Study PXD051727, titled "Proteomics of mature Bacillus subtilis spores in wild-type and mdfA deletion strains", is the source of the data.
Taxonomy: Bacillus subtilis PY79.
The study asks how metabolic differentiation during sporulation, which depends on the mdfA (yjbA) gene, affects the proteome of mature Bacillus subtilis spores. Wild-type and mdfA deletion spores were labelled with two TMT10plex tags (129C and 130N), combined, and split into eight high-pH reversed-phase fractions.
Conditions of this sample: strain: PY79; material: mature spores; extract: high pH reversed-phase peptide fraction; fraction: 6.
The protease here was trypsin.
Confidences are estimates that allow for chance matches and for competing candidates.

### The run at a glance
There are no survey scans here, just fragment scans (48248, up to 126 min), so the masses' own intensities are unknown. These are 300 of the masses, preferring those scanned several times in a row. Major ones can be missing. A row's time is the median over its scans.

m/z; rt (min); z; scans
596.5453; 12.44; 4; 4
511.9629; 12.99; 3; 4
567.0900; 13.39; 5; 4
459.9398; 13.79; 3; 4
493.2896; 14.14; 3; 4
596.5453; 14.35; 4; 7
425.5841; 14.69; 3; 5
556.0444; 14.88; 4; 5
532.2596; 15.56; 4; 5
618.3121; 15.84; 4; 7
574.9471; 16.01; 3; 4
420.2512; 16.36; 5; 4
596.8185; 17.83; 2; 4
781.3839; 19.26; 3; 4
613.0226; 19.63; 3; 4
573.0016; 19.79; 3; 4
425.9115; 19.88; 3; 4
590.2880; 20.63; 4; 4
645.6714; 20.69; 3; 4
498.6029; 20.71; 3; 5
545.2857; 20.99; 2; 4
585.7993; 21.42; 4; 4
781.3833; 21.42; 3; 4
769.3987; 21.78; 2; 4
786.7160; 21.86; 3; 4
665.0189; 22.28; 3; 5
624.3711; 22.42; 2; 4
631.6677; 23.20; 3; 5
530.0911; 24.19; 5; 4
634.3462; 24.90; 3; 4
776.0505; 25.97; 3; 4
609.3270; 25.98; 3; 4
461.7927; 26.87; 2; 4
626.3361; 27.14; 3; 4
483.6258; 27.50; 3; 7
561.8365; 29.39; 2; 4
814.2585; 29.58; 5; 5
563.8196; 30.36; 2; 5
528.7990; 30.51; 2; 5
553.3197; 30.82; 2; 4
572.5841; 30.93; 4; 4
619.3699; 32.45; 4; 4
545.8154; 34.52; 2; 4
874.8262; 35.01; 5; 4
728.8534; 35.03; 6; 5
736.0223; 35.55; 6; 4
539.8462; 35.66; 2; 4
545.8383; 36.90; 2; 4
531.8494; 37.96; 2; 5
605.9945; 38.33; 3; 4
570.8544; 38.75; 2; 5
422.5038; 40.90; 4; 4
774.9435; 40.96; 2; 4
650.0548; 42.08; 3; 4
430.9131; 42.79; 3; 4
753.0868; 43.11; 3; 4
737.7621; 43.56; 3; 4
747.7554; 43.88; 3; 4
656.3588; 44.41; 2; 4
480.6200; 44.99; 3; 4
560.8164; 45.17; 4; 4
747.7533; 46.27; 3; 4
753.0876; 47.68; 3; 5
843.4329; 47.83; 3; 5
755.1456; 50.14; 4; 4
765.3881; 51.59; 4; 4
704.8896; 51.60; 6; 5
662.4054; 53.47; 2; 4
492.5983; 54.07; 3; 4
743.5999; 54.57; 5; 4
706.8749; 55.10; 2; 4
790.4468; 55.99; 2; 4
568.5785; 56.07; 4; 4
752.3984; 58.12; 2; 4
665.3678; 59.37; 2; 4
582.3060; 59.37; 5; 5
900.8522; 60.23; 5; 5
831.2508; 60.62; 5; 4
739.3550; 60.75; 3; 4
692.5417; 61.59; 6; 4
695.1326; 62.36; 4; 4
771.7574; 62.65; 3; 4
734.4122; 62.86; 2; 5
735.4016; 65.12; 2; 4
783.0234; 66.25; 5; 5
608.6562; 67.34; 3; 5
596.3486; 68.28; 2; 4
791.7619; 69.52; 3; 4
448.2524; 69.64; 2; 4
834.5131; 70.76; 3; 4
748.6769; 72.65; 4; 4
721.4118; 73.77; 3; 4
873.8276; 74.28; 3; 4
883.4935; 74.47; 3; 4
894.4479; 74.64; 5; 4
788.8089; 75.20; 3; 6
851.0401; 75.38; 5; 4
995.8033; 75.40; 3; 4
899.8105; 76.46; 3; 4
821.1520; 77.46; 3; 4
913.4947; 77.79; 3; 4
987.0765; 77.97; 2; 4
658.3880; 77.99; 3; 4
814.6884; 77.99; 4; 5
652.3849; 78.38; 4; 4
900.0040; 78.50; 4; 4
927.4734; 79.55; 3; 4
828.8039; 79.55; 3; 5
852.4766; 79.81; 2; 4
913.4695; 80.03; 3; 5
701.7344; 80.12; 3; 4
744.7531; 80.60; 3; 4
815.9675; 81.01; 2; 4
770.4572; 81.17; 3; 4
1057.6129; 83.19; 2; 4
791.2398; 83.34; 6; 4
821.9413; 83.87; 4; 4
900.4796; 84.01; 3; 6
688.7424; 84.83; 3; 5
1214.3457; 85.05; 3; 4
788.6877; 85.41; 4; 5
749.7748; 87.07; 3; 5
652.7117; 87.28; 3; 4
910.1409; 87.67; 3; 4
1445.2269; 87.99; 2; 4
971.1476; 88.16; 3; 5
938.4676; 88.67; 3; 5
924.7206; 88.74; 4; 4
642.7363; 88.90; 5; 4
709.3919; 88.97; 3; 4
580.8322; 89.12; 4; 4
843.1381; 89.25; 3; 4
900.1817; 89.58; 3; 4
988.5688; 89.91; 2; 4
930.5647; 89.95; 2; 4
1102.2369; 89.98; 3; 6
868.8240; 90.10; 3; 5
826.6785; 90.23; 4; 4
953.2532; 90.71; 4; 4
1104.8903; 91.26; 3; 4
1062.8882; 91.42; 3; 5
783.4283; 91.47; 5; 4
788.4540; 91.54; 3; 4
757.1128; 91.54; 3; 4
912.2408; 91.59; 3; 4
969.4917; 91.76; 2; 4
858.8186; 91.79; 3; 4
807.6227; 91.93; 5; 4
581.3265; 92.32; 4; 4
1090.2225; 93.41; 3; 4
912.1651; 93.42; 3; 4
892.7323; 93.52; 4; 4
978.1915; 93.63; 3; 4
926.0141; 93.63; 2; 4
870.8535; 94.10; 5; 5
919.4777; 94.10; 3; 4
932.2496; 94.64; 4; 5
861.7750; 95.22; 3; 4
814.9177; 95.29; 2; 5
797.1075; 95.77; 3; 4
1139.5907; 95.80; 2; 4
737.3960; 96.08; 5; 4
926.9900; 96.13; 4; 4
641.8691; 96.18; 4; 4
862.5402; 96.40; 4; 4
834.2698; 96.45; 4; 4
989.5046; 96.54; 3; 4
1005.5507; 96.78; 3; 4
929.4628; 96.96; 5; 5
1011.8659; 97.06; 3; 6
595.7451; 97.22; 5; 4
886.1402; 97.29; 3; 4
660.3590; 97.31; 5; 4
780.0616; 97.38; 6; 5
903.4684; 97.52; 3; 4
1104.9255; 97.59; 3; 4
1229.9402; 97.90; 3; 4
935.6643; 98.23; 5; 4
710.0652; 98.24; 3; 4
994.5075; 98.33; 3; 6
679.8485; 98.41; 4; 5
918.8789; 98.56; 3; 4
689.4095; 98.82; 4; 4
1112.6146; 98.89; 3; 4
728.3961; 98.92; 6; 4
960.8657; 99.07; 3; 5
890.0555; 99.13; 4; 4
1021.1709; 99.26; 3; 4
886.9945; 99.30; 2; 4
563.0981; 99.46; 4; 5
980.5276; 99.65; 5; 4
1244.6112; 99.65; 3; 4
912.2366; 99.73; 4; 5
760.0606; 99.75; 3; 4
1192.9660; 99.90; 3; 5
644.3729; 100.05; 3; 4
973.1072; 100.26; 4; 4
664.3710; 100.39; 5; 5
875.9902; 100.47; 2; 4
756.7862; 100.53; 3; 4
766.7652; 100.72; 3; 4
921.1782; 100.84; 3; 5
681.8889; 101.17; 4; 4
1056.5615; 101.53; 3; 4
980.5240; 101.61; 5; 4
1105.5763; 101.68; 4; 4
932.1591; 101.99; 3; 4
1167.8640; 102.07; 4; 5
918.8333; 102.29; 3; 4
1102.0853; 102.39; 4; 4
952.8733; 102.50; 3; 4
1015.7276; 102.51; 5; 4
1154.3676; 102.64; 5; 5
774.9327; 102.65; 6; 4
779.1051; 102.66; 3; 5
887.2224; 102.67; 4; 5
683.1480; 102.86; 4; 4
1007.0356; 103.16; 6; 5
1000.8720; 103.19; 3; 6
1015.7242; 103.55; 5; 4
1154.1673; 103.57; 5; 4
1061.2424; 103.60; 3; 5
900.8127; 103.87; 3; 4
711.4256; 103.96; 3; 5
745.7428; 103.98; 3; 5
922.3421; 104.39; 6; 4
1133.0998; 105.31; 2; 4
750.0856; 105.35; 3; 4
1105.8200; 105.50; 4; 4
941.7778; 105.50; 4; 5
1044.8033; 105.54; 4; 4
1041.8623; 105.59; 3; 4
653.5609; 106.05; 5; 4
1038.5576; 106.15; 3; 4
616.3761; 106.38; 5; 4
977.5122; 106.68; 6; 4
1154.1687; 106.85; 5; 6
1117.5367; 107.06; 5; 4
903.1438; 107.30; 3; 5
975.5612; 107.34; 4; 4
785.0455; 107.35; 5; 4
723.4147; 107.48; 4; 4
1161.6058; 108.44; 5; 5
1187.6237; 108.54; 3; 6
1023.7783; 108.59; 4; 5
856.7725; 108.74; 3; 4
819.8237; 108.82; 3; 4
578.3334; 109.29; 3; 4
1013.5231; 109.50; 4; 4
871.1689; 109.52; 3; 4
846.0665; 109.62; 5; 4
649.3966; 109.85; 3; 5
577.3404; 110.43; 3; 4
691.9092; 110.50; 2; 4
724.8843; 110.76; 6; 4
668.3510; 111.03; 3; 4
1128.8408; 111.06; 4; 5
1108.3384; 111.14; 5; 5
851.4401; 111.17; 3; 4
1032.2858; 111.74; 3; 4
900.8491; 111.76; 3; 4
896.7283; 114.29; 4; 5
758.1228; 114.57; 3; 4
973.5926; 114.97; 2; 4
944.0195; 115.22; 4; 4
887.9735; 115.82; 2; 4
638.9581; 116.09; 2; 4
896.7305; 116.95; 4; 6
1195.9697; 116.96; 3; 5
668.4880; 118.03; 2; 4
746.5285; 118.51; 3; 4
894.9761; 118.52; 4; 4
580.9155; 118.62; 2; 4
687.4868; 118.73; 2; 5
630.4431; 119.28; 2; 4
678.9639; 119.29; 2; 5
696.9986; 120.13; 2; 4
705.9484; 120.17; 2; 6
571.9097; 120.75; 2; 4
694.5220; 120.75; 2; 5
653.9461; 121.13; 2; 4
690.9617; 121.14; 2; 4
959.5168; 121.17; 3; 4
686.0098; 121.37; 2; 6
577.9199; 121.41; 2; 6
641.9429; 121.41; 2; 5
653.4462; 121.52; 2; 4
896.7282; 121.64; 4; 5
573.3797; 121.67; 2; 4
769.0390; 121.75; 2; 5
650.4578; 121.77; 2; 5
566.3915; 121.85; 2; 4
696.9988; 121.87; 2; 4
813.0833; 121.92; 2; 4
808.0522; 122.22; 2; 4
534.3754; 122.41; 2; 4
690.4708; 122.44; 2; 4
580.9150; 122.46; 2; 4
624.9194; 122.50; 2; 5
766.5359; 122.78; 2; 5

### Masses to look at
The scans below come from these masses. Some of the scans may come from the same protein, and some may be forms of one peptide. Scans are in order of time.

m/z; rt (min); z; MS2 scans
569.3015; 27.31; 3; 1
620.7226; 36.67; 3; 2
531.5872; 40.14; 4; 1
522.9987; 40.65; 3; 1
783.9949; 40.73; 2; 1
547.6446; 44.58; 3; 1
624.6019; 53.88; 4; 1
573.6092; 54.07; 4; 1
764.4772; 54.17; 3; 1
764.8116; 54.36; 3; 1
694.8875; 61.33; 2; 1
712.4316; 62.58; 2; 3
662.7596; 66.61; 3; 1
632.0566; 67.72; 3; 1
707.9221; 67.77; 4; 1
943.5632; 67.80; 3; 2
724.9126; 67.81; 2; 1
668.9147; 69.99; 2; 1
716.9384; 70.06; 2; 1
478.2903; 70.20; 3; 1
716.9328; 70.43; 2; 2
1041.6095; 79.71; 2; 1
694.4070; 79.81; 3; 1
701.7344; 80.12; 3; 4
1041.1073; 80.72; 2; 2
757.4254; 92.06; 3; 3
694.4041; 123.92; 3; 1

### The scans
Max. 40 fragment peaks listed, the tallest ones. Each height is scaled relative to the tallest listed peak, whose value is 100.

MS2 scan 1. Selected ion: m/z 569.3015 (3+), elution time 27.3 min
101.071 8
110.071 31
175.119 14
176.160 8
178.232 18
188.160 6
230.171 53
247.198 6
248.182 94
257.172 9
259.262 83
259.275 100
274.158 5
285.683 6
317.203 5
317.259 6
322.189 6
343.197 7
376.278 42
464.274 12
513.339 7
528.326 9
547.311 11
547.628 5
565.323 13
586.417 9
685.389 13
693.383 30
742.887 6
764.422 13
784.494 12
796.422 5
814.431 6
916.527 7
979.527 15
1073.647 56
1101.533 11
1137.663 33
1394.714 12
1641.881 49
Interpretation: [TMT6plex]-SFTQAQEDGHK[TMT6plex] (very high, 99%)
From: Ketol-acid reductoisomerase (NADP(+)) (ilvC, P37253)
Fragment assignments: 376.278 [y1 +K[TMT6plex]] | 513.339 [y2 +H] | 257.172 [y2 2+] | 285.683 [y3 2+ +G] | 685.389 [y4 +D] | 343.197 [y4 2+] | 814.431 [y5 +E] | 317.203 [b1 +[TMT6plex]-S] | 464.274 [b2 +F] | 565.323 [b3 +T] | 693.383 [b4 +Q] | 764.422 [b5 +A] | 796.422 [y5-H2O] | 547.311 [b3-H2O] | 101.071 [imm Q] | 110.071 [imm H] | 230.171 [cleaved tag]

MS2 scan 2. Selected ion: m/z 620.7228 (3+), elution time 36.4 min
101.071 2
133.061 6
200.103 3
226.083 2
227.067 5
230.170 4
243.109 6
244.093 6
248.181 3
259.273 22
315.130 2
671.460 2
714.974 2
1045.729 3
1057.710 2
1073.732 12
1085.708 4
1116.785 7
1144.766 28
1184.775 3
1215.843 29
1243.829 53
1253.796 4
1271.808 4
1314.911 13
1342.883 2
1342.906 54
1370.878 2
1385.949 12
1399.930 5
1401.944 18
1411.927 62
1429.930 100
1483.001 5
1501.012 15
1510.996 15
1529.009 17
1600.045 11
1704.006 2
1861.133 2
Interpretation: [TMT6plex]-K[TMT6plex]K[TMT6plex]EAVVSVAQN (very high, 99%)
From: Ketol-acid reductoisomerase (NADP(+)) (ilvC, P37253)
Fragment assignments: 133.061 [y1 +N] | 1073.732 [b3 +[TMT6plex]-K[TMT6plex]K[TMT6plex]E] | 1144.766 [b4 +A] | 1243.829 [b5 +V] | 1342.906 [b6 +V] | 1429.930 [b7 +S] | 1529.009 [b8 +V] | 1600.045 [b9 +A] | 243.109 [y2-H2O] | 244.093 [y2-NH3] | 315.130 [y3-NH3] | 1411.927 [b7-H2O] | 1510.996 [b8-H2O] | 1045.729 [a3] | 1215.843 [a5] | 1314.911 [a6] | 1401.944 [a7] | 1501.012 [a8] | 200.103 [int. AQ] | 101.071 [imm Q] | 230.170 [cleaved tag]

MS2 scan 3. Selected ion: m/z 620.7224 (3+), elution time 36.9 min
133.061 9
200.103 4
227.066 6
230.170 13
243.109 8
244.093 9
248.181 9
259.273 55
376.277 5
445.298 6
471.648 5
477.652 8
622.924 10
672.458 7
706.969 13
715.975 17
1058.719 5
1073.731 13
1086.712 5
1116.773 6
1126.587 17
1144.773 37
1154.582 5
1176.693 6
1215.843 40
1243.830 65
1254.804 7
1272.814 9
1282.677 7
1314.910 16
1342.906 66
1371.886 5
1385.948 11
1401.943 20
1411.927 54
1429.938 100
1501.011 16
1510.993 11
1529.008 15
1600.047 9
Same precursor as scan 2. Shared peaks include scan 2's b3, b4, b5, b6, b7, b8, b9 and y1.
Interpretation: [TMT6plex]-K[TMT6plex]K[TMT6plex]EAVVSVAQN (very high, 99%)
From: Ketol-acid reductoisomerase (NADP(+)) (ilvC, P37253)
Fragment assignments: 133.061 [y1 +N] | 1073.731 [b3 +[TMT6plex]-K[TMT6plex]K[TMT6plex]E] | 1144.773 [b4 +A] | 1243.830 [b5 +V] | 1342.906 [b6 +V] | 1429.938 [b7 +S] | 1529.008 [b8 +V] | 1600.047 [b9 +A] | 243.109 [y2-H2O] | 244.093 [y2-NH3] | 1411.927 [b7-H2O] | 1510.993 [b8-H2O] | 1116.773 [a4] | 1215.843 [a5] | 1314.910 [a6] | 1401.943 [a7] | 1501.011 [a8] | 200.103 [int. AQ] | 230.170 [cleaved tag]

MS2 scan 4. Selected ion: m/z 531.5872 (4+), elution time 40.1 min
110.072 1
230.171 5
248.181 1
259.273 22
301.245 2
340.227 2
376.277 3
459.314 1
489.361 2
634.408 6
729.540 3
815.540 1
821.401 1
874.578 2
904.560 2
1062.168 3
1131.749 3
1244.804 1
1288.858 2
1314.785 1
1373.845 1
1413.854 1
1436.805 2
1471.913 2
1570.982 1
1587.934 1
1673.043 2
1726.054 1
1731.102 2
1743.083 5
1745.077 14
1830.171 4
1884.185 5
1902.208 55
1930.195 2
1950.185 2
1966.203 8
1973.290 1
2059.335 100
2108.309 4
Interpretation: [TMT6plex]-VK[TMT6plex]ESM[Oxidation]K[TMT6plex]EVLK[TMT6plex] (low, 40%)
From: Ketol-acid reductoisomerase (NADP(+)) (ilvC, P37253), if the peptide is right
Fragment assignments: 376.277 [y1 +K[TMT6plex]] | 489.361 [y2 +L] | 815.540 [b3 +[TMT6plex]-VK[TMT6plex]E] | 1244.804 [y7-CH4SO] | 1373.845 [y8-CH4SO] | 1731.102 [y9-CH4SO] | 1471.913 [b7-CH4SO] | 1570.982 [b8-CH4SO] | 301.245 [a1] | 1062.168 [p 2+] | 230.171 [cleaved tag]

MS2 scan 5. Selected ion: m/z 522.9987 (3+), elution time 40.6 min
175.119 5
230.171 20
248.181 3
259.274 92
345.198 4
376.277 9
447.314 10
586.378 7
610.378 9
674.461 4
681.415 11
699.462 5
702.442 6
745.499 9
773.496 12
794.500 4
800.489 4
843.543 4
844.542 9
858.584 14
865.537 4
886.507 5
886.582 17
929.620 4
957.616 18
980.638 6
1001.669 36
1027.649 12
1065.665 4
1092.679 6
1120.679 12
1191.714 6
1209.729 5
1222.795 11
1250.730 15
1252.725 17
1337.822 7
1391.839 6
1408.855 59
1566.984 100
Interpretation: [TMT6plex]-DK[TMT6plex]ALAYAK[TMT6plex] (very high, 99%)
From: Ketol-acid reductoisomerase (NADP(+)) (ilvC, P37253)
Fragment assignments: 376.277 [y1 +K[TMT6plex]] | 447.314 [y2 +A] | 610.378 [y3 +Y] | 681.415 [y4 +A] | 794.500 [y5 +L] | 865.537 [y6 +A] | 1222.795 [y7 +K[TMT6plex]] | 345.198 [b1 +[TMT6plex]-D] | 773.496 [b3 +K[TMT6plex]A] | 886.582 [b4 +L] | 957.616 [b5 +A] | 1120.679 [b6 +Y] | 1191.714 [b7 +A] | 674.461 [a2] | 745.499 [a3] | 858.584 [a4] | 929.620 [a5] | 1092.679 [a6] | 1566.984 [p] | 230.171 [cleaved tag]

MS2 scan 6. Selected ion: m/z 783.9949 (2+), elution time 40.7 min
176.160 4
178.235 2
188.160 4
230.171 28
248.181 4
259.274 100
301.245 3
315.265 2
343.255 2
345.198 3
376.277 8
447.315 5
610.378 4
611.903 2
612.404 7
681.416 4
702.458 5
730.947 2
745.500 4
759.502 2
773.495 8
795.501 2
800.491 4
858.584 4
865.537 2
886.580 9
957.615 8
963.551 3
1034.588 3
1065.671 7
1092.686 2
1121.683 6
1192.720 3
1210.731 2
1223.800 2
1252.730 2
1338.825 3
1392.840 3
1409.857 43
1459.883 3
The same neutral mass as scan 5, in a different charge state and at about the same time. The peaks in common include that scan's b3, b4, b5, y1, y2, y3, y4 and y6.
Interpretation: [TMT6plex]-DK[TMT6plex]ALAYAK[TMT6plex] (very high, 99%)
From: Ketol-acid reductoisomerase (NADP(+)) (ilvC, P37253)
Fragment assignments: 376.277 [y1 +K[TMT6plex]] | 447.315 [y2 +A] | 610.378 [y3 +Y] | 681.416 [y4 +A] | 865.537 [y6 +AL] | 611.903 [y7 2+ +K[TMT6plex]] | 345.198 [b1 +[TMT6plex]-D] | 702.458 [b2 +K[TMT6plex]] | 773.495 [b3 +A] | 886.580 [b4 +L] | 957.615 [b5 +A] | 745.500 [a3] | 858.584 [a4] | 230.171 [cleaved tag]

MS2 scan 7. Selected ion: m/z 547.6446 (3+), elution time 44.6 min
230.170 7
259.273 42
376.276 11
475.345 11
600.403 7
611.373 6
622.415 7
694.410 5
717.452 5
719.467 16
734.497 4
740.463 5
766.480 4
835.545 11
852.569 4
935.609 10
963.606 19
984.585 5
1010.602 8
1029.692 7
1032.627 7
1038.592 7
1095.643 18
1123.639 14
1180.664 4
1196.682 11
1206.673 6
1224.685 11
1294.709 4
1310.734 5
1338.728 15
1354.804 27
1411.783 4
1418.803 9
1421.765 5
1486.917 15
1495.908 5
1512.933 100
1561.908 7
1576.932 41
Interpretation: [TMT6plex]-LREM[Oxidation]M[Oxidation]PFVK[TMT6plex] (high, 90%)
From: Ketol-acid reductoisomerase (NADP(+)) (ilvC, P37253)
Fragment assignments: 376.276 [y1 +K[TMT6plex]] | 475.345 [y2 +V] | 622.415 [y3 +F] | 719.467 [y4 +P] | 611.373 [b3-NH3] | 600.403 [a3] | 230.170 [cleaved tag]

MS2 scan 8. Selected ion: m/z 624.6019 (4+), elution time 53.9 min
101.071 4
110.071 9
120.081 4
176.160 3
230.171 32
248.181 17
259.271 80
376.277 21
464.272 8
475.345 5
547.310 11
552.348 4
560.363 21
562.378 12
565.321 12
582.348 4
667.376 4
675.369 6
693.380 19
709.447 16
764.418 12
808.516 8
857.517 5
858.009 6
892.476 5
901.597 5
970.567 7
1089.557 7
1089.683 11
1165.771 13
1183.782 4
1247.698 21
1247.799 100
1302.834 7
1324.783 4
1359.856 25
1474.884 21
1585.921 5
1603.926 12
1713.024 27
Against scan 1, this peptide measures about 789.50 Da heavier. Recurring here: scan 1's b2, b3, b4, b5 and y1. Moved by the same mass: that scan's y2 to 1302.834 (y7 here), y4 to 1474.884 (y9 here), y5 to 1603.926 (y10 here).
Interpretation: [TMT6plex]-SFTQAQEDGHK[TMT6plex]VFSVK[TMT6plex] (very high, 99%)
From: Ketol-acid reductoisomerase (NADP(+)) (ilvC, P37253)
Fragment assignments: 376.277 [y1 +K[TMT6plex]] | 475.345 [y2 +V] | 562.378 [y3 +S] | 709.447 [y4 +F] | 808.516 [y5 +V] | 1165.771 [y6 +K[TMT6plex]] | 1302.834 [y7 +H] | 1359.856 [y8 +G] | 1474.884 [y9 +D] | 1603.926 [y10 +E] | 464.272 [b2 +[TMT6plex]-SF] | 565.321 [b3 +T] | 693.380 [b4 +Q] | 764.418 [b5 +A] | 892.476 [b6 +Q] | 1585.921 [y10-H2O] | 547.310 [b3-H2O] | 675.369 [b4-H2O] | 552.348 [int. GHK[TMT6plex]] | 667.376 [int. DGHK[TMT6plex]] | 101.071 [imm Q] | 110.071 [imm H] | 120.081 [imm F] | 230.171 [cleaved tag]

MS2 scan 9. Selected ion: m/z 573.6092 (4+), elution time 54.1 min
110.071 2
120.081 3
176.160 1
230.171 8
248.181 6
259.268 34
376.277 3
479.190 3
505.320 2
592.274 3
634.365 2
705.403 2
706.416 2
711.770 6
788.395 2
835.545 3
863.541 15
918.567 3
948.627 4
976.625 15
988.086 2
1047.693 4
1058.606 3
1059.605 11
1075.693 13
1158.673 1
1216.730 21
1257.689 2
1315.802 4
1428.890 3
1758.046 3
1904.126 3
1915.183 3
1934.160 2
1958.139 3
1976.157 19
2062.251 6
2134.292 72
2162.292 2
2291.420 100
Interpretation: [TMT6plex]-FK[TMT6plex]EIVPGK[TMT6plex]AEEK[TMT6plex] (very high, 99%)
From: UPF0223 protein YktA (yktA, Q45497)
Fragment assignments: 376.277 [y1 +K[TMT6plex]] | 505.320 [y2 +E] | 634.365 [y3 +E] | 705.403 [y4 +A] | 1216.730 [y7 +PGK[TMT6plex]] | 1315.802 [y8 +V] | 1428.890 [y9 +I] | 1915.183 [y11 +K[TMT6plex]E] | 863.541 [b3 +[TMT6plex]-FK[TMT6plex]E] | 976.625 [b4 +I] | 1075.693 [b5 +V] | 835.545 [a3] | 948.627 [a4] | 1047.693 [a5] | 2291.420 [p] | 120.081 [imm F] | 230.171 [cleaved tag]

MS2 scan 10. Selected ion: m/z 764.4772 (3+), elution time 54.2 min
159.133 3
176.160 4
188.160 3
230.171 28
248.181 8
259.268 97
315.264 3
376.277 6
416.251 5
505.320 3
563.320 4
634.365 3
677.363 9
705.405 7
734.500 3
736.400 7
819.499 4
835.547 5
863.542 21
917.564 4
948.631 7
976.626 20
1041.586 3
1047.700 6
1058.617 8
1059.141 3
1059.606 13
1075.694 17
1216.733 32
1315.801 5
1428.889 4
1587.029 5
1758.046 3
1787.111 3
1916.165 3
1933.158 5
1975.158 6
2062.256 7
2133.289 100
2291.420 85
The same neutral mass as scan 9, at another charge and at about the same time. Recurring here: scan 9's b5, y1, y2, y3, y4, y7, y8 and y9.
Interpretation: [TMT6plex]-FK[TMT6plex]EIVPGK[TMT6plex]AEEK[TMT6plex] (very high, 99%)
From: UPF0223 protein YktA (yktA, Q45497)
Fragment assignments: 376.277 [y1 +K[TMT6plex]] | 505.320 [y2 +E] | 634.365 [y3 +E] | 705.405 [y4 +A] | 1216.733 [y7 +PGK[TMT6plex]] | 1315.801 [y8 +V] | 1428.889 [y9 +I] | 734.500 [b2 +[TMT6plex]-FK[TMT6plex]] | 863.542 [b3 +E] | 976.626 [b4 +I] | 1075.694 [b5 +V] | 1587.029 [b8 +PGK[TMT6plex]] | 1787.111 [b10 +AE] | 1916.165 [b11 +E] | 835.547 [a3] | 948.631 [a4] | 1047.700 [a5] | 2291.420 [p] | 230.171 [cleaved tag]

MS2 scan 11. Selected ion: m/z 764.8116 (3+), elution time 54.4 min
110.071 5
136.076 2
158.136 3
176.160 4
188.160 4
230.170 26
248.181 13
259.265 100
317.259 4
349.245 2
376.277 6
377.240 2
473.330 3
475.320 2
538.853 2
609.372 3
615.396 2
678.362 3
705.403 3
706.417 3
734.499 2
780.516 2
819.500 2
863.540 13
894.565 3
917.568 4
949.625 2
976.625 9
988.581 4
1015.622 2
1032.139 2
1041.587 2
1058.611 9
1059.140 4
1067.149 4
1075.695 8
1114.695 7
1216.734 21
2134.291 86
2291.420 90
Interpretation: [TMT6plex]-FK[TMT6plex]EIVPGK[TMT6plex]AEEK[TMT6plex] as its M+1 isotope (high, 90%)
From: UPF0223 protein YktA (yktA, Q45497)
Fragment assignments: 376.277 [y1 +K[TMT6plex]] | 705.403 [y4 +AEE] | 1216.734 [y7 +PGK[TMT6plex]] | 377.240 [b1 +[TMT6plex]-F] | 734.499 [b2 +K[TMT6plex]] | 863.540 [b3 +E] | 976.625 [b4 +I] | 1075.695 [b5 +V] | 349.245 [a1] | 2291.420 [p] | 230.170 [cleaved tag]

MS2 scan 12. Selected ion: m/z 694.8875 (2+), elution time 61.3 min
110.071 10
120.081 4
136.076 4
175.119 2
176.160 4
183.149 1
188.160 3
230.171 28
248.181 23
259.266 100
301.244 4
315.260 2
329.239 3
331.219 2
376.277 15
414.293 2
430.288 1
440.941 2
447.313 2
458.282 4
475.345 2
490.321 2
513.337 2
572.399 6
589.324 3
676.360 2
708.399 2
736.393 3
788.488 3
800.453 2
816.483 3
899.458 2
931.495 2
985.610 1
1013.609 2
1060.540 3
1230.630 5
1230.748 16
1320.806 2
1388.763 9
Interpretation: [TMT6plex]-VEMFYNK[TMT6plex] (very high, 99%)
From: Probable anti-sigma-M factor YhdL (yhdL, O07581)
Fragment assignments: 376.277 [y1 +K[TMT6plex]] | 490.321 [y2 +N] | 800.453 [y4 +FY] | 931.495 [y5 +M] | 1060.540 [y6 +E] | 329.239 [b1 +[TMT6plex]-V] | 458.282 [b2 +E] | 589.324 [b3 +M] | 736.393 [b4 +F] | 899.458 [b5 +Y] | 301.244 [a1] | 430.288 [a2] | 708.399 [a4] | 1388.763 [p] | 120.081 [imm F] | 136.076 [imm Y] | 230.171 [cleaved tag]

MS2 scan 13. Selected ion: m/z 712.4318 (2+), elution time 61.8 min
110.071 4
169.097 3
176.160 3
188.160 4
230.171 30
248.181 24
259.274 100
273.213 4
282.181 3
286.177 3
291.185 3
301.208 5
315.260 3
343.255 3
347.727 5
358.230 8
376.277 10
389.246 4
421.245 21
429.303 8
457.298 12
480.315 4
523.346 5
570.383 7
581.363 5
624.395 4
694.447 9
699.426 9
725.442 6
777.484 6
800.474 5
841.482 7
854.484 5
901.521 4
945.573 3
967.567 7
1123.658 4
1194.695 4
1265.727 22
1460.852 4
Interpretation: [TMT6plex]-AGVLETTFK[TMT6plex] (very high, 99%)
From: Ketol-acid reductoisomerase (NADP(+)) (ilvC, P37253)
Fragment assignments: 376.277 [y1 +K[TMT6plex]] | 523.346 [y2 +F] | 624.395 [y3 +T] | 725.442 [y4 +T] | 854.484 [y5 +E] | 967.567 [y6 +L] | 1123.658 [y8 +GV] | 301.208 [b1 +[TMT6plex]-A] | 358.230 [b2 +G] | 457.298 [b3 +V] | 570.383 [b4 +L] | 699.426 [b5 +E] | 800.474 [b6 +T] | 901.521 [b7 +T] | 273.213 [a1] | 429.303 [a3] | 230.171 [cleaved tag]

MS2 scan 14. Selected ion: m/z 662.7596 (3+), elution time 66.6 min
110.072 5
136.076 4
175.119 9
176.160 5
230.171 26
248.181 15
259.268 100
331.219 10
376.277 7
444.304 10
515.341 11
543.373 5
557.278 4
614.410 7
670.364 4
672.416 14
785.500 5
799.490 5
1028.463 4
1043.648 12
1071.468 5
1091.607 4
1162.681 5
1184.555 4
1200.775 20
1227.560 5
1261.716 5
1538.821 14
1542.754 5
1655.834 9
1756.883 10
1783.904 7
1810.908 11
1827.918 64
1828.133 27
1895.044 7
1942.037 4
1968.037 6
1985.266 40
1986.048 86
Interpretation: [TMT6plex]-TIVEIPAGK[TMT6plex]LEK[TMT6plex] as its M+1 isotope (high, 90%)
From: ADP-ribose pyrophosphatase (nudF, P54570)
Fragment assignments: 376.277 [y1 +K[TMT6plex]] | 1200.775 [y7] | 331.219 [b1 +[TMT6plex]-T] | 444.304 [b2 +I] | 543.373 [b3 +V] | 672.416 [b4 +E] | 785.500 [b5 +I] | 1985.266 [p] | 230.171 [cleaved tag]

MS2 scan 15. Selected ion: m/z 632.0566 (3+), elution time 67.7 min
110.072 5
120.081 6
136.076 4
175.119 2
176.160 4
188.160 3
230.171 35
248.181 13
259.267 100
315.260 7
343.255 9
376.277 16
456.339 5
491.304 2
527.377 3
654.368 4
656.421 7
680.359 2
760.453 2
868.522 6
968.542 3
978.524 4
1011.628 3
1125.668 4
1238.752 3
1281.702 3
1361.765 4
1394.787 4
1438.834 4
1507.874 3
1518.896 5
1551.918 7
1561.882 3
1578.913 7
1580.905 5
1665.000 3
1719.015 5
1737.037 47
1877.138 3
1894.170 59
Interpretation: [TMT6plex]-LLAEINK[TMT6plex]YDK[TMT6plex] (very high, 99%)
From: UPF0749 protein YlxX (ylxX, Q45544)
Fragment assignments: 376.277 [y1 +K[TMT6plex]] | 491.304 [y2 +D] | 654.368 [y3 +Y] | 1011.628 [y4 +K[TMT6plex]] | 1125.668 [y5 +N] | 1238.752 [y6 +I] | 1438.834 [y8 +AE] | 1551.918 [y9 +L] | 343.255 [b1 +[TMT6plex]-L] | 456.339 [b2 +L] | 527.377 [b3 +A] | 656.421 [b4 +E] | 1518.896 [b9] | 315.260 [a1] | 1894.170 [p] | 136.076 [imm Y] | 230.171 [cleaved tag]

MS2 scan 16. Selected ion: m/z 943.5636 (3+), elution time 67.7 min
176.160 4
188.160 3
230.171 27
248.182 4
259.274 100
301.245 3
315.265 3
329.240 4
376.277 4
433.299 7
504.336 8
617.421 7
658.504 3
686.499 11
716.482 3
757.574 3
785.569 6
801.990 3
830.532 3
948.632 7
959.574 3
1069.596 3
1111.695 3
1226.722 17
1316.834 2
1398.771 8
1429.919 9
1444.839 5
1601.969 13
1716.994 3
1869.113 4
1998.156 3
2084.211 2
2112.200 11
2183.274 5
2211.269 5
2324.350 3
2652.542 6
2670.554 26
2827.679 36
Interpretation: [TMT6plex]-VK[TMT6plex]VYYN[Deamidated]GDIK[TMT6plex]ENVLAGK[TMT6plex] as its M+1 isotope (high, 90%)
From: Ketol-acid reductoisomerase (NADP(+)) (ilvC, P37253)
Fragment assignments: 376.277 [y1 +K[TMT6plex]] | 433.299 [y2 +G] | 504.336 [y3 +A] | 617.421 [y4 +L] | 830.532 [y6 +NV] | 959.574 [y7 +E] | 1316.834 [y8 +K[TMT6plex]] | 1429.919 [y9 +I] | 1601.969 [y11 +GD] | 1716.994 [y12 +N[Deamidated]] | 329.240 [b1 +[TMT6plex]-V] | 686.499 [b2 +K[TMT6plex]] | 785.569 [b3 +V] | 948.632 [b4 +Y] | 1111.695 [b5 +Y] | 1226.722 [b6 +N[Deamidated]] | 1398.771 [b8 +GD] | 1869.113 [b10 +IK[TMT6plex]] | 1998.156 [b11 +E] | 2112.200 [b12 +N] | 2211.269 [b13 +V] | 2324.350 [b14 +L] | 301.245 [a1] | 658.504 [a2] | 757.574 [a3] | 2084.211 [a12] | 2183.274 [a13] | 2827.679 [p] | 230.171 [cleaved tag]

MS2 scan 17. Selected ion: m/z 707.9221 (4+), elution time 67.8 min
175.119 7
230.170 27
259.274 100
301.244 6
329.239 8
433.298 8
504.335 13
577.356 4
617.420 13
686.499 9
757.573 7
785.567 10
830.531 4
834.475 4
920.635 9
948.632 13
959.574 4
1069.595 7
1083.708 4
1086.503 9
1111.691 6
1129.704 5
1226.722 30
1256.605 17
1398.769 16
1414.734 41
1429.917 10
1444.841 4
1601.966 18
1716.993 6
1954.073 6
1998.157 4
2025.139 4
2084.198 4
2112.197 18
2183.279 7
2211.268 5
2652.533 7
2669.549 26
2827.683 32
Interpretation: [TMT6plex]-VK[TMT6plex]VYYN[Deamidated]GDIK[TMT6plex]ENVLAGK[TMT6plex] as its M+1 isotope (high, 90%)
From: Ketol-acid reductoisomerase (NADP(+)) (ilvC, P37253)
Fragment assignments: 433.298 [y2 +GK[TMT6plex]] | 504.335 [y3 +A] | 617.420 [y4 +L] | 830.531 [y6 +NV] | 959.574 [y7 +E] | 1429.917 [y9 +IK[TMT6plex]] | 1601.966 [y11 +GD] | 1716.993 [y12 +N[Deamidated]] | 329.239 [b1 +[TMT6plex]-V] | 686.499 [b2 +K[TMT6plex]] | 785.567 [b3 +V] | 948.632 [b4 +Y] | 1111.691 [b5 +Y] | 1226.722 [b6 +N[Deamidated]] | 1398.769 [b8 +GD] | 1998.157 [b11 +IK[TMT6plex]E] | 2112.197 [b12 +N] | 2211.268 [b13 +V] | 301.244 [a1] | 757.573 [a3] | 920.635 [a4] | 2084.198 [a12] | 2183.279 [a13] | 2827.683 [p] | 230.170 [cleaved tag]

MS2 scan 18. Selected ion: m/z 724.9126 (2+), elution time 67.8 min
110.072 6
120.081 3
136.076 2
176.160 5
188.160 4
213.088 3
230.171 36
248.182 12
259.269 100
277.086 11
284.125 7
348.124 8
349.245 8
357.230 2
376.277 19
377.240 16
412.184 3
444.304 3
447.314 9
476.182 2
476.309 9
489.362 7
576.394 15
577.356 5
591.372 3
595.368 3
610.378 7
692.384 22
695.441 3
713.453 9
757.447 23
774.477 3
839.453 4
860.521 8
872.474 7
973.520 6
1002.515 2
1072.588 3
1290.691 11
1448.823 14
Interpretation: [TMT6plex]-FVTN[Deamidated]FYAK[TMT6plex] (very high, 99%)
From: Nicotinate phosphoribosyltransferase (pncB, O32090)
Fragment assignments: 376.277 [y1 +K[TMT6plex]] | 447.314 [y2 +A] | 610.378 [y3 +Y] | 757.447 [y4 +F] | 872.474 [y5 +N[Deamidated]] | 973.520 [y6 +T] | 1072.588 [y7 +V] | 377.240 [b1 +[TMT6plex]-F] | 476.309 [b2 +V] | 577.356 [b3 +T] | 692.384 [b4 +N[Deamidated]] | 839.453 [b5 +F] | 1002.515 [b6 +Y] | 349.245 [a1] | 1448.823 [p] | 120.081 [imm F] | 136.076 [imm Y] | 230.171 [cleaved tag]

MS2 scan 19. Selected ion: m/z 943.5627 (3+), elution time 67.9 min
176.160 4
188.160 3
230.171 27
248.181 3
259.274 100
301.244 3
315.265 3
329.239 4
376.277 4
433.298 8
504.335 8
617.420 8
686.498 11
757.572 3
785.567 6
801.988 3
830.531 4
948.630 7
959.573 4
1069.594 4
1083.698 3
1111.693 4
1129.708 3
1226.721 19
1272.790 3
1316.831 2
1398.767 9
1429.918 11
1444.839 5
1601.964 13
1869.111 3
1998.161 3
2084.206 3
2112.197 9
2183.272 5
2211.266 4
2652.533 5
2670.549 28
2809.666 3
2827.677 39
Interpretation: [TMT6plex]-VK[TMT6plex]VYYN[Deamidated]GDIK[TMT6plex]ENVLAGK[TMT6plex] as its M+1 isotope (high, 90%)
From: Ketol-acid reductoisomerase (NADP(+)) (ilvC, P37253)
Fragment assignments: 376.277 [y1 +K[TMT6plex]] | 433.298 [y2 +G] | 504.335 [y3 +A] | 617.420 [y4 +L] | 830.531 [y6 +NV] | 959.573 [y7 +E] | 1316.831 [y8 +K[TMT6plex]] | 1429.918 [y9 +I] | 1601.964 [y11 +GD] | 329.239 [b1 +[TMT6plex]-V] | 686.498 [b2 +K[TMT6plex]] | 785.567 [b3 +V] | 948.630 [b4 +Y] | 1111.693 [b5 +Y] | 1226.721 [b6 +N[Deamidated]] | 1398.767 [b8 +GD] | 1869.111 [b10 +IK[TMT6plex]] | 1998.161 [b11 +E] | 2112.197 [b12 +N] | 2211.266 [b13 +V] | 301.244 [a1] | 757.572 [a3] | 1083.698 [a5] | 2084.206 [a12] | 2183.272 [a13] | 2827.677 [p] | 230.171 [cleaved tag]

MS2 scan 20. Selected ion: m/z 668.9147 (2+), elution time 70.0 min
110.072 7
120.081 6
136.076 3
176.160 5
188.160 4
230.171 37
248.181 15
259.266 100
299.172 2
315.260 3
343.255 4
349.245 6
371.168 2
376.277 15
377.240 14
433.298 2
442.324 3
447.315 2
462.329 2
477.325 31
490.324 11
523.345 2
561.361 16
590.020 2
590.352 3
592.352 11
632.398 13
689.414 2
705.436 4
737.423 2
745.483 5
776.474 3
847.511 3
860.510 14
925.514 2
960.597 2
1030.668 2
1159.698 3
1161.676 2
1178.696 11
Interpretation: [TMT6plex]-FLAALN[Deamidated]TK[TMT6plex] (very high, 99%)
From: Probable anti-sigma-M factor YhdL (yhdL, O07581)
Fragment assignments: 376.277 [y1 +K[TMT6plex]] | 477.325 [y2 +T] | 592.352 [y3 +N[Deamidated]] | 705.436 [y4 +L] | 776.474 [y5 +A] | 847.511 [y6 +A] | 960.597 [y7 +L] | 377.240 [b1 +[TMT6plex]-F] | 490.324 [b2 +L] | 561.361 [b3 +A] | 632.398 [b4 +A] | 745.483 [b5 +L] | 860.510 [b6 +N[Deamidated]] | 349.245 [a1] | 462.329 [a2] | 120.081 [imm F] | 230.171 [cleaved tag]

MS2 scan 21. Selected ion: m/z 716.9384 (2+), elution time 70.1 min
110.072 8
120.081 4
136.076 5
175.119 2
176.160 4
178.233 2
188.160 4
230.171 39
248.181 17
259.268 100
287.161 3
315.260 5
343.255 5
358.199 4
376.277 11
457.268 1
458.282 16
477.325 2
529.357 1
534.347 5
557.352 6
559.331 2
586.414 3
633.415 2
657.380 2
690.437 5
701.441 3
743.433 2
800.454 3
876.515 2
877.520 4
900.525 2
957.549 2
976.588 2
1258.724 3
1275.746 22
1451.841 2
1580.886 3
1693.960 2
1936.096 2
Interpretation: [TMT6plex]-IDVWGVGTK[TMT6plex] (high, 90%)
From: Nicotinate phosphoribosyltransferase (pncB, O32090)
Fragment assignments: 376.277 [y1 +K[TMT6plex]] | 477.325 [y2 +T] | 534.347 [y3 +G] | 633.415 [y4 +V] | 690.437 [y5 +G] | 876.515 [y6 +W] | 343.255 [b1 +[TMT6plex]-I] | 458.282 [b2 +D] | 557.352 [b3 +V] | 743.433 [b4 +W] | 800.454 [b5 +G] | 315.260 [a1] | 529.357 [a3] | 230.171 [cleaved tag]

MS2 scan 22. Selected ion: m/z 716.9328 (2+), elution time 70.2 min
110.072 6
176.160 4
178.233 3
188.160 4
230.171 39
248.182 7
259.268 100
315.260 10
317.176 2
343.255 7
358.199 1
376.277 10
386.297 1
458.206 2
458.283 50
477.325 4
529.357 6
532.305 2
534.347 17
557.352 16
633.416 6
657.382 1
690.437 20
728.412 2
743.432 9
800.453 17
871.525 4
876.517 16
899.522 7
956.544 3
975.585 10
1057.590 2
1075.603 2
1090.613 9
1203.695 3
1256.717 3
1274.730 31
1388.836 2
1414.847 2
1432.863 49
The same precursor as scan 21 and at about the same time. Recurring here: that scan's b4, b5, y1, y2, y3, y4, y5 and y6.
Interpretation: [TMT6plex]-IDVWGVGTK[TMT6plex] (very high, 99%)
From: Nicotinate phosphoribosyltransferase (pncB, O32090)
Fragment assignments: 376.277 [y1 +K[TMT6plex]] | 477.325 [y2 +T] | 534.347 [y3 +G] | 633.416 [y4 +V] | 690.437 [y5 +G] | 876.517 [y6 +W] | 975.585 [y7 +V] | 1090.613 [y8 +D] | 343.255 [b1 +[TMT6plex]-I] | 458.283 [b2 +D] | 557.352 [b3 +V] | 743.432 [b4 +W] | 800.453 [b5 +G] | 899.522 [b6 +V] | 956.544 [b7 +G] | 1057.590 [b8 +T] | 315.260 [a1] | 529.357 [a3] | 871.525 [a6] | 1432.863 [p] | 458.206 [int. DVWG] | 230.171 [cleaved tag]

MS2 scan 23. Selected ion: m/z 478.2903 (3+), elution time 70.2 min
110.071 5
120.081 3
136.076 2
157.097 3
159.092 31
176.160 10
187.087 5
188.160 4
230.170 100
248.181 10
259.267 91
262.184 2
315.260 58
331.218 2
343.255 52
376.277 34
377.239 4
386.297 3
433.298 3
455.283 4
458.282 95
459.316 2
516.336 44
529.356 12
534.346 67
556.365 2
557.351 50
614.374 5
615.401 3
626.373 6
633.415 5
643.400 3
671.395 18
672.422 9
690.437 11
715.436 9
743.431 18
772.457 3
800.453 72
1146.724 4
Same neutral mass as scan 22, in a different charge state and at about the same time. Recurring here: scan 22's b2, b3, b4, b5, y1, y3, y4 and y5.
Interpretation: [TMT6plex]-IDVWGVGTK[TMT6plex] (very high, 99%)
From: Nicotinate phosphoribosyltransferase (pncB, O32090)
Fragment assignments: 376.277 [y1 +K[TMT6plex]] | 534.346 [y3 +GT] | 633.415 [y4 +V] | 690.437 [y5 +G] | 343.255 [b1 +[TMT6plex]-I] | 458.282 [b2 +D] | 557.351 [b3 +V] | 743.431 [b4 +W] | 800.453 [b5 +G] | 459.316 [y2-H2O] | 516.336 [y3-H2O] | 615.401 [y4-H2O] | 672.422 [y5-H2O] | 315.260 [a1] | 529.356 [a3] | 715.436 [a4] | 772.457 [a5] | 157.097 [int. GV] | 159.092 [imm W] | 230.170 [cleaved tag]

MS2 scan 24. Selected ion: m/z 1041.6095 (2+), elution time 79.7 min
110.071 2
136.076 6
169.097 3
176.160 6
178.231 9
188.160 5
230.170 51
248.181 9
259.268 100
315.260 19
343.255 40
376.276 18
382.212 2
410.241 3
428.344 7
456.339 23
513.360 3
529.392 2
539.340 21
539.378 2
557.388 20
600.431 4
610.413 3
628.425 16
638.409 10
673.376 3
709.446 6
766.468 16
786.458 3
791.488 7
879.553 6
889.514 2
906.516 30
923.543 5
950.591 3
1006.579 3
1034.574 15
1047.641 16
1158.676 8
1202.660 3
Interpretation: [TMT6plex]-LITAYDQPALGAVYK[TMT6plex] as its M+1 isotope (very high, 99%)
From: Nicotinate phosphoribosyltransferase (pncB, O32090)
Fragment assignments: 376.276 [y1 +K[TMT6plex]] | 539.340 [y2 +Y] | 638.409 [y3 +V] | 709.446 [y4 +A] | 766.468 [y5 +G] | 879.553 [y6 +L] | 950.591 [y7 +A] | 1047.641 [y8 +P] | 343.255 [b1 +[TMT6plex]-L] | 456.339 [b2 +I] | 557.388 [b3 +T] | 628.425 [b4 +A] | 791.488 [b5 +Y] | 906.516 [b6 +D] | 1034.574 [b7 +Q] | 1202.660 [b9 +PA] | 1158.676 [y9-NH3] | 539.378 [b3-H2O] | 610.413 [b4-H2O] | 315.260 [a1] | 428.344 [a2] | 529.392 [a3] | 600.431 [a4] | 1006.579 [a7] | 169.097 [int. PA] | 410.241 [int. QPAL] | 136.076 [imm Y] | 230.170 [cleaved tag]

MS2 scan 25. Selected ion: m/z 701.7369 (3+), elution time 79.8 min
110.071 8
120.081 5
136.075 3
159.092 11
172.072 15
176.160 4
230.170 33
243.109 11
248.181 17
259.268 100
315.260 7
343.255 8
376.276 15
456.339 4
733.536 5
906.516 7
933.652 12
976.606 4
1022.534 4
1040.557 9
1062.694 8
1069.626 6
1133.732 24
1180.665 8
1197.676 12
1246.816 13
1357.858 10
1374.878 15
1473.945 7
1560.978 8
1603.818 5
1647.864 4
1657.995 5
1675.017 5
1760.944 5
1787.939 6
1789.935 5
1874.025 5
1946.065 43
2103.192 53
Interpretation: unknown

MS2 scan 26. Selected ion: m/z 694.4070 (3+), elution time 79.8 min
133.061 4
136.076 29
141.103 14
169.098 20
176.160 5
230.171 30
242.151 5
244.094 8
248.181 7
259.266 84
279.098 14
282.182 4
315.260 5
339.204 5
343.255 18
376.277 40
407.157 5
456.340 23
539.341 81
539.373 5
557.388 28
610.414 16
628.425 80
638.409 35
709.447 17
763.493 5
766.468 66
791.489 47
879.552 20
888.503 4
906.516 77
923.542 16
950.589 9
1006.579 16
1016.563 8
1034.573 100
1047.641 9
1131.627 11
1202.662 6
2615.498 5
Interpretation: [TMT6plex]-LITAYDQPALGAVYK[TMT6plex] (very high, 99%)
From: Nicotinate phosphoribosyltransferase (pncB, O32090)
Fragment assignments: 376.277 [y1 +K[TMT6plex]] | 539.341 [y2 +Y] | 638.409 [y3 +V] | 709.447 [y4 +A] | 766.468 [y5 +G] | 879.552 [y6 +L] | 950.589 [y7 +A] | 1047.641 [y8 +P] | 343.255 [b1 +[TMT6plex]-L] | 456.340 [b2 +I] | 557.388 [b3 +T] | 628.425 [b4 +A] | 791.489 [b5 +Y] | 906.516 [b6 +D] | 1034.573 [b7 +Q] | 1131.627 [b8 +P] | 1202.662 [b9 +A] | 539.373 [b3-H2O] | 610.414 [b4-H2O] | 888.503 [b6-H2O] | 1016.563 [b7-H2O] | 315.260 [a1] | 763.493 [a5] | 1006.579 [a7] | 141.103 [int. PA-CO] | 169.098 [int. PA] | 242.151 [int. ALG] | 244.094 [int. DQ] | 279.098 [int. YD] | 282.182 [int. PAL] | 339.204 [int. PALG] | 407.157 [int. YDQ] | 136.076 [imm Y] | 230.171 [cleaved tag]

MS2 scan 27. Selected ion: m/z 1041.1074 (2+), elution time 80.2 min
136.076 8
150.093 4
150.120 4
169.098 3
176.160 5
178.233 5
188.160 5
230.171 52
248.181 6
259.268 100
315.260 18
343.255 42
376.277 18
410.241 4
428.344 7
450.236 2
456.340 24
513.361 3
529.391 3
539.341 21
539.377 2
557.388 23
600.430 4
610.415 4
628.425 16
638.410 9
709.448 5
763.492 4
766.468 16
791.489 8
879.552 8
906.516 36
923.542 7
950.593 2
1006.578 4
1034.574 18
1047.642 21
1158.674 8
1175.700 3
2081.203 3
The same neutral mass as scan 26, at another charge and at about the same time. Shared peaks include that scan's y1, y2, y3, y4, y5, y6, y7 and y8.
Interpretation: [TMT6plex]-LITAYDQPALGAVYK[TMT6plex] (very high, 99%)
From: Nicotinate phosphoribosyltransferase (pncB, O32090)
Fragment assignments: 376.277 [y1 +K[TMT6plex]] | 539.341 [y2 +Y] | 638.410 [y3 +V] | 709.448 [y4 +A] | 766.468 [y5 +G] | 879.552 [y6 +L] | 950.593 [y7 +A] | 1047.642 [y8 +P] | 1175.700 [y9 +Q] | 343.255 [b1 +[TMT6plex]-L] | 456.340 [b2 +I] | 557.388 [b3 +T] | 628.425 [b4 +A] | 791.489 [b5 +Y] | 906.516 [b6 +D] | 1034.574 [b7 +Q] | 1158.674 [y9-NH3] | 539.377 [b3-H2O] | 610.415 [b4-H2O] | 315.260 [a1] | 428.344 [a2] | 529.391 [a3] | 600.430 [a4] | 763.492 [a5] | 1006.578 [a7] | 2081.203 [p] | 169.098 [int. PA] | 410.241 [int. QPAL] | 136.076 [imm Y] | 230.171 [cleaved tag]

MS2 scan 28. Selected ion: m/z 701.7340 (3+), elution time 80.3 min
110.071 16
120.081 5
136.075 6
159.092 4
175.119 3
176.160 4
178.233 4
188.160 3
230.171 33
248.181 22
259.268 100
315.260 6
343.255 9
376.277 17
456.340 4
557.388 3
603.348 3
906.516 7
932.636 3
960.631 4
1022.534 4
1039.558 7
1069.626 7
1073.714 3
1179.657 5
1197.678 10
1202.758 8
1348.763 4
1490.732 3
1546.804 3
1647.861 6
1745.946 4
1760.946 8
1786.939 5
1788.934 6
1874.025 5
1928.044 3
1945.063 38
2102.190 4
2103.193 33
Interpretation: no confident match

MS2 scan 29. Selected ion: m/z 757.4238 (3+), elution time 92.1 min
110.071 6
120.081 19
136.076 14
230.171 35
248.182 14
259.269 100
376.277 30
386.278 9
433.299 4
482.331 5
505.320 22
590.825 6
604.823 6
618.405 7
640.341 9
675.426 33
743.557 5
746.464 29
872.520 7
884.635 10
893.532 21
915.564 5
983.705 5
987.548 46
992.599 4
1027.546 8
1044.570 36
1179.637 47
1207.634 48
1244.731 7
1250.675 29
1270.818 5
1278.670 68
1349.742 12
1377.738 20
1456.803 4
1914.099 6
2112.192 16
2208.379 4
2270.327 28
Interpretation: [TMT6plex]-RLPFEN[Deamidated]GYAVFAGLEK[TMT6plex] (very high, 99%)
From: Nicotinate phosphoribosyltransferase (pncB, O32090)
Fragment assignments: 376.277 [y1 +K[TMT6plex]] | 505.320 [y2 +E] | 618.405 [y3 +L] | 675.426 [y4 +G] | 746.464 [y5 +A] | 893.532 [y6 +F] | 992.599 [y7 +V] | 872.520 [b5] | 987.548 [b6 +N[Deamidated]] | 1044.570 [b7 +G] | 1207.634 [b8 +Y] | 1278.670 [b9 +A] | 1377.738 [b10 +V] | 482.331 [b2-NH3] | 1027.546 [b7-NH3] | 1179.637 [a8] | 1250.675 [a9] | 1349.742 [a10] | 120.081 [imm F] | 136.076 [imm Y] | 230.171 [cleaved tag]

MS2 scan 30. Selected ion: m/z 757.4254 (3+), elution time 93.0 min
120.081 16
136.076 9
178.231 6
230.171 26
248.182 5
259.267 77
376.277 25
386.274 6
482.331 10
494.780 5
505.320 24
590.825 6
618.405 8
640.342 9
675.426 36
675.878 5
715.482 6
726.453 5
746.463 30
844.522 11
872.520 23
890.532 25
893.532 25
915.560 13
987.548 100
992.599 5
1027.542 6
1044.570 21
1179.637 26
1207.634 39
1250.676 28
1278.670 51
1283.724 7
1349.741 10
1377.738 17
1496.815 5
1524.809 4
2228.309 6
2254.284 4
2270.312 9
Same precursor as scan 29. Recurring here: scan 29's b10, y1, y2, y3, y4, y5, y6 and y7.
Interpretation: [TMT6plex]-RLPFEN[Deamidated]GYAVFAGLEK[TMT6plex] (very high, 99%)
From: Nicotinate phosphoribosyltransferase (pncB, O32090)
Fragment assignments: 376.277 [y1 +K[TMT6plex]] | 505.320 [y2 +E] | 618.405 [y3 +L] | 675.426 [y4 +G] | 746.463 [y5 +A] | 893.532 [y6 +F] | 992.599 [y7 +V] | 1283.724 [y10 +GYA] | 386.274 [b1 +[TMT6plex]-R] | 872.520 [b5] | 987.548 [b6 +N[Deamidated]] | 1044.570 [b7 +G] | 1207.634 [b8 +Y] | 1278.670 [b9 +A] | 1377.738 [b10 +V] | 1524.809 [b11 +F] | 482.331 [b2-NH3] | 726.453 [b4-NH3] | 1027.542 [b7-NH3] | 844.522 [a5] | 1179.637 [a8] | 1250.676 [a9] | 1349.741 [a10] | 1496.815 [a11] | 120.081 [imm F] | 136.076 [imm Y] | 230.171 [cleaved tag]

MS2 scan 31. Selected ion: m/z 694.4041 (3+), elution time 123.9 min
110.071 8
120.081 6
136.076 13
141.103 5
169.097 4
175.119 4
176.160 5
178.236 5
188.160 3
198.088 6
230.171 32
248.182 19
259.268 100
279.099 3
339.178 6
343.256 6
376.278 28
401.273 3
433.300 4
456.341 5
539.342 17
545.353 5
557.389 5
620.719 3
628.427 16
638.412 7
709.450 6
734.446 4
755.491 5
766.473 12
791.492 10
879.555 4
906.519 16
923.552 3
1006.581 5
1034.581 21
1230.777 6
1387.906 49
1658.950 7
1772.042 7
Same precursor as scan 26, but 44 min later. Recurring here: that scan's b6, b7, y1, y2, y3, y4, y5 and y6.
Interpretation: [TMT6plex]-LITAYDQPALGAVYK[TMT6plex] (very high, 99%)
From: Nicotinate phosphoribosyltransferase (pncB, O32090)
Fragment assignments: 376.278 [y1 +K[TMT6plex]] | 539.342 [y2 +Y] | 638.412 [y3 +V] | 709.450 [y4 +A] | 766.473 [y5 +G] | 879.555 [y6 +L] | 343.256 [b1 +[TMT6plex]-L] | 456.341 [b2 +I] | 557.389 [b3 +T] | 628.427 [b4 +A] | 791.492 [b5 +Y] | 906.519 [b6 +D] | 1034.581 [b7 +Q] | 1006.581 [a7] | 136.076 [imm Y] | 230.171 [cleaved tag]

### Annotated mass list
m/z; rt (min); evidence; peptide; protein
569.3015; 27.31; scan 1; [TMT6plex]-SFTQAQEDGHK[TMT6plex]; ilvC
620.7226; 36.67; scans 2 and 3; [TMT6plex]-K[TMT6plex]K[TMT6plex]EAVVSVAQN; ilvC
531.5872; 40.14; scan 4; [TMT6plex]-VK[TMT6plex]ESM[Oxidation]K[TMT6plex]EVLK[TMT6plex] (only a guess); ilvC, if the peptide is right
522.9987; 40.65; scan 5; [TMT6plex]-DK[TMT6plex]ALAYAK[TMT6plex]; ilvC
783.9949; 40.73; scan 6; [TMT6plex]-DK[TMT6plex]ALAYAK[TMT6plex]; ilvC
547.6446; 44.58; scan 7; [TMT6plex]-LREM[Oxidation]M[Oxidation]PFVK[TMT6plex]; ilvC
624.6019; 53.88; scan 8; [TMT6plex]-SFTQAQEDGHK[TMT6plex]VFSVK[TMT6plex]; ilvC
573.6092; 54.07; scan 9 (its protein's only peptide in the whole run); [TMT6plex]-FK[TMT6plex]EIVPGK[TMT6plex]AEEK[TMT6plex]; yktA (rests on one peptide)
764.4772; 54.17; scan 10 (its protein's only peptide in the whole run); [TMT6plex]-FK[TMT6plex]EIVPGK[TMT6plex]AEEK[TMT6plex]; yktA (rests on one peptide)
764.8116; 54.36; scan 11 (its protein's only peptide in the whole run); [TMT6plex]-FK[TMT6plex]EIVPGK[TMT6plex]AEEK[TMT6plex] as its M+1 isotope; yktA (rests on one peptide)
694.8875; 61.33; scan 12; [TMT6plex]-VEMFYNK[TMT6plex]; yhdL
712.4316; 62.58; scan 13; [TMT6plex]-AGVLETTFK[TMT6plex]; ilvC
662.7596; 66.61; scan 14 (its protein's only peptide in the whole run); [TMT6plex]-TIVEIPAGK[TMT6plex]LEK[TMT6plex] as its M+1 isotope; nudF (rests on one peptide)
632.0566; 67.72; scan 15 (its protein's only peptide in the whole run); [TMT6plex]-LLAEINK[TMT6plex]YDK[TMT6plex]; ylxX (rests on one peptide)
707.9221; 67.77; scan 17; [TMT6plex]-VK[TMT6plex]VYYN[Deamidated]GDIK[TMT6plex]ENVLAGK[TMT6plex] as its M+1 isotope; ilvC
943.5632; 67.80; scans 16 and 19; [TMT6plex]-VK[TMT6plex]VYYN[Deamidated]GDIK[TMT6plex]ENVLAGK[TMT6plex] as its M+1 isotope; ilvC
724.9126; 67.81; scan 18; [TMT6plex]-FVTN[Deamidated]FYAK[TMT6plex]; pncB
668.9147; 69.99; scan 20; [TMT6plex]-FLAALN[Deamidated]TK[TMT6plex]; yhdL
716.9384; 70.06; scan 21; [TMT6plex]-IDVWGVGTK[TMT6plex]; pncB
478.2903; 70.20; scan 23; [TMT6plex]-IDVWGVGTK[TMT6plex]; pncB
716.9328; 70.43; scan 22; [TMT6plex]-IDVWGVGTK[TMT6plex]; pncB
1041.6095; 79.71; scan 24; [TMT6plex]-LITAYDQPALGAVYK[TMT6plex] as its M+1 isotope; pncB
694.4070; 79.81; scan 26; [TMT6plex]-LITAYDQPALGAVYK[TMT6plex]; pncB
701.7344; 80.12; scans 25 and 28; not assigned; -
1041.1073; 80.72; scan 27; [TMT6plex]-LITAYDQPALGAVYK[TMT6plex]; pncB
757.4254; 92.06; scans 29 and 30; [TMT6plex]-RLPFEN[Deamidated]GYAVFAGLEK[TMT6plex]; pncB
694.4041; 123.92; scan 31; [TMT6plex]-LITAYDQPALGAVYK[TMT6plex]; pncB

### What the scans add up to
- Scans 1, 2, 3, 5, 6, 7, 8, 13, 16, 17 and 19: 7 peptides of Ketol-acid reductoisomerase (NADP(+)) (ilvC, P37253). These scans cover residues 2-18, 52-67, 162-169, 176-184, 320-328 and 332-342 of its 342 residues. Scan 4 may belong here too.
- Scans 12 and 20: 2 peptides of Probable anti-sigma-M factor YhdL (yhdL, O07581). These scans cover residues 162-168 and 270-277 of its 358 residues.
- Scans 18, 21, 22, 23, 24, 26, 27, 29, 30 and 31: 4 peptides of Nicotinate phosphoribosyltransferase (pncB, O32090). These scans cover residues 44-59, 311-334 and 407-414 of its 490 residues.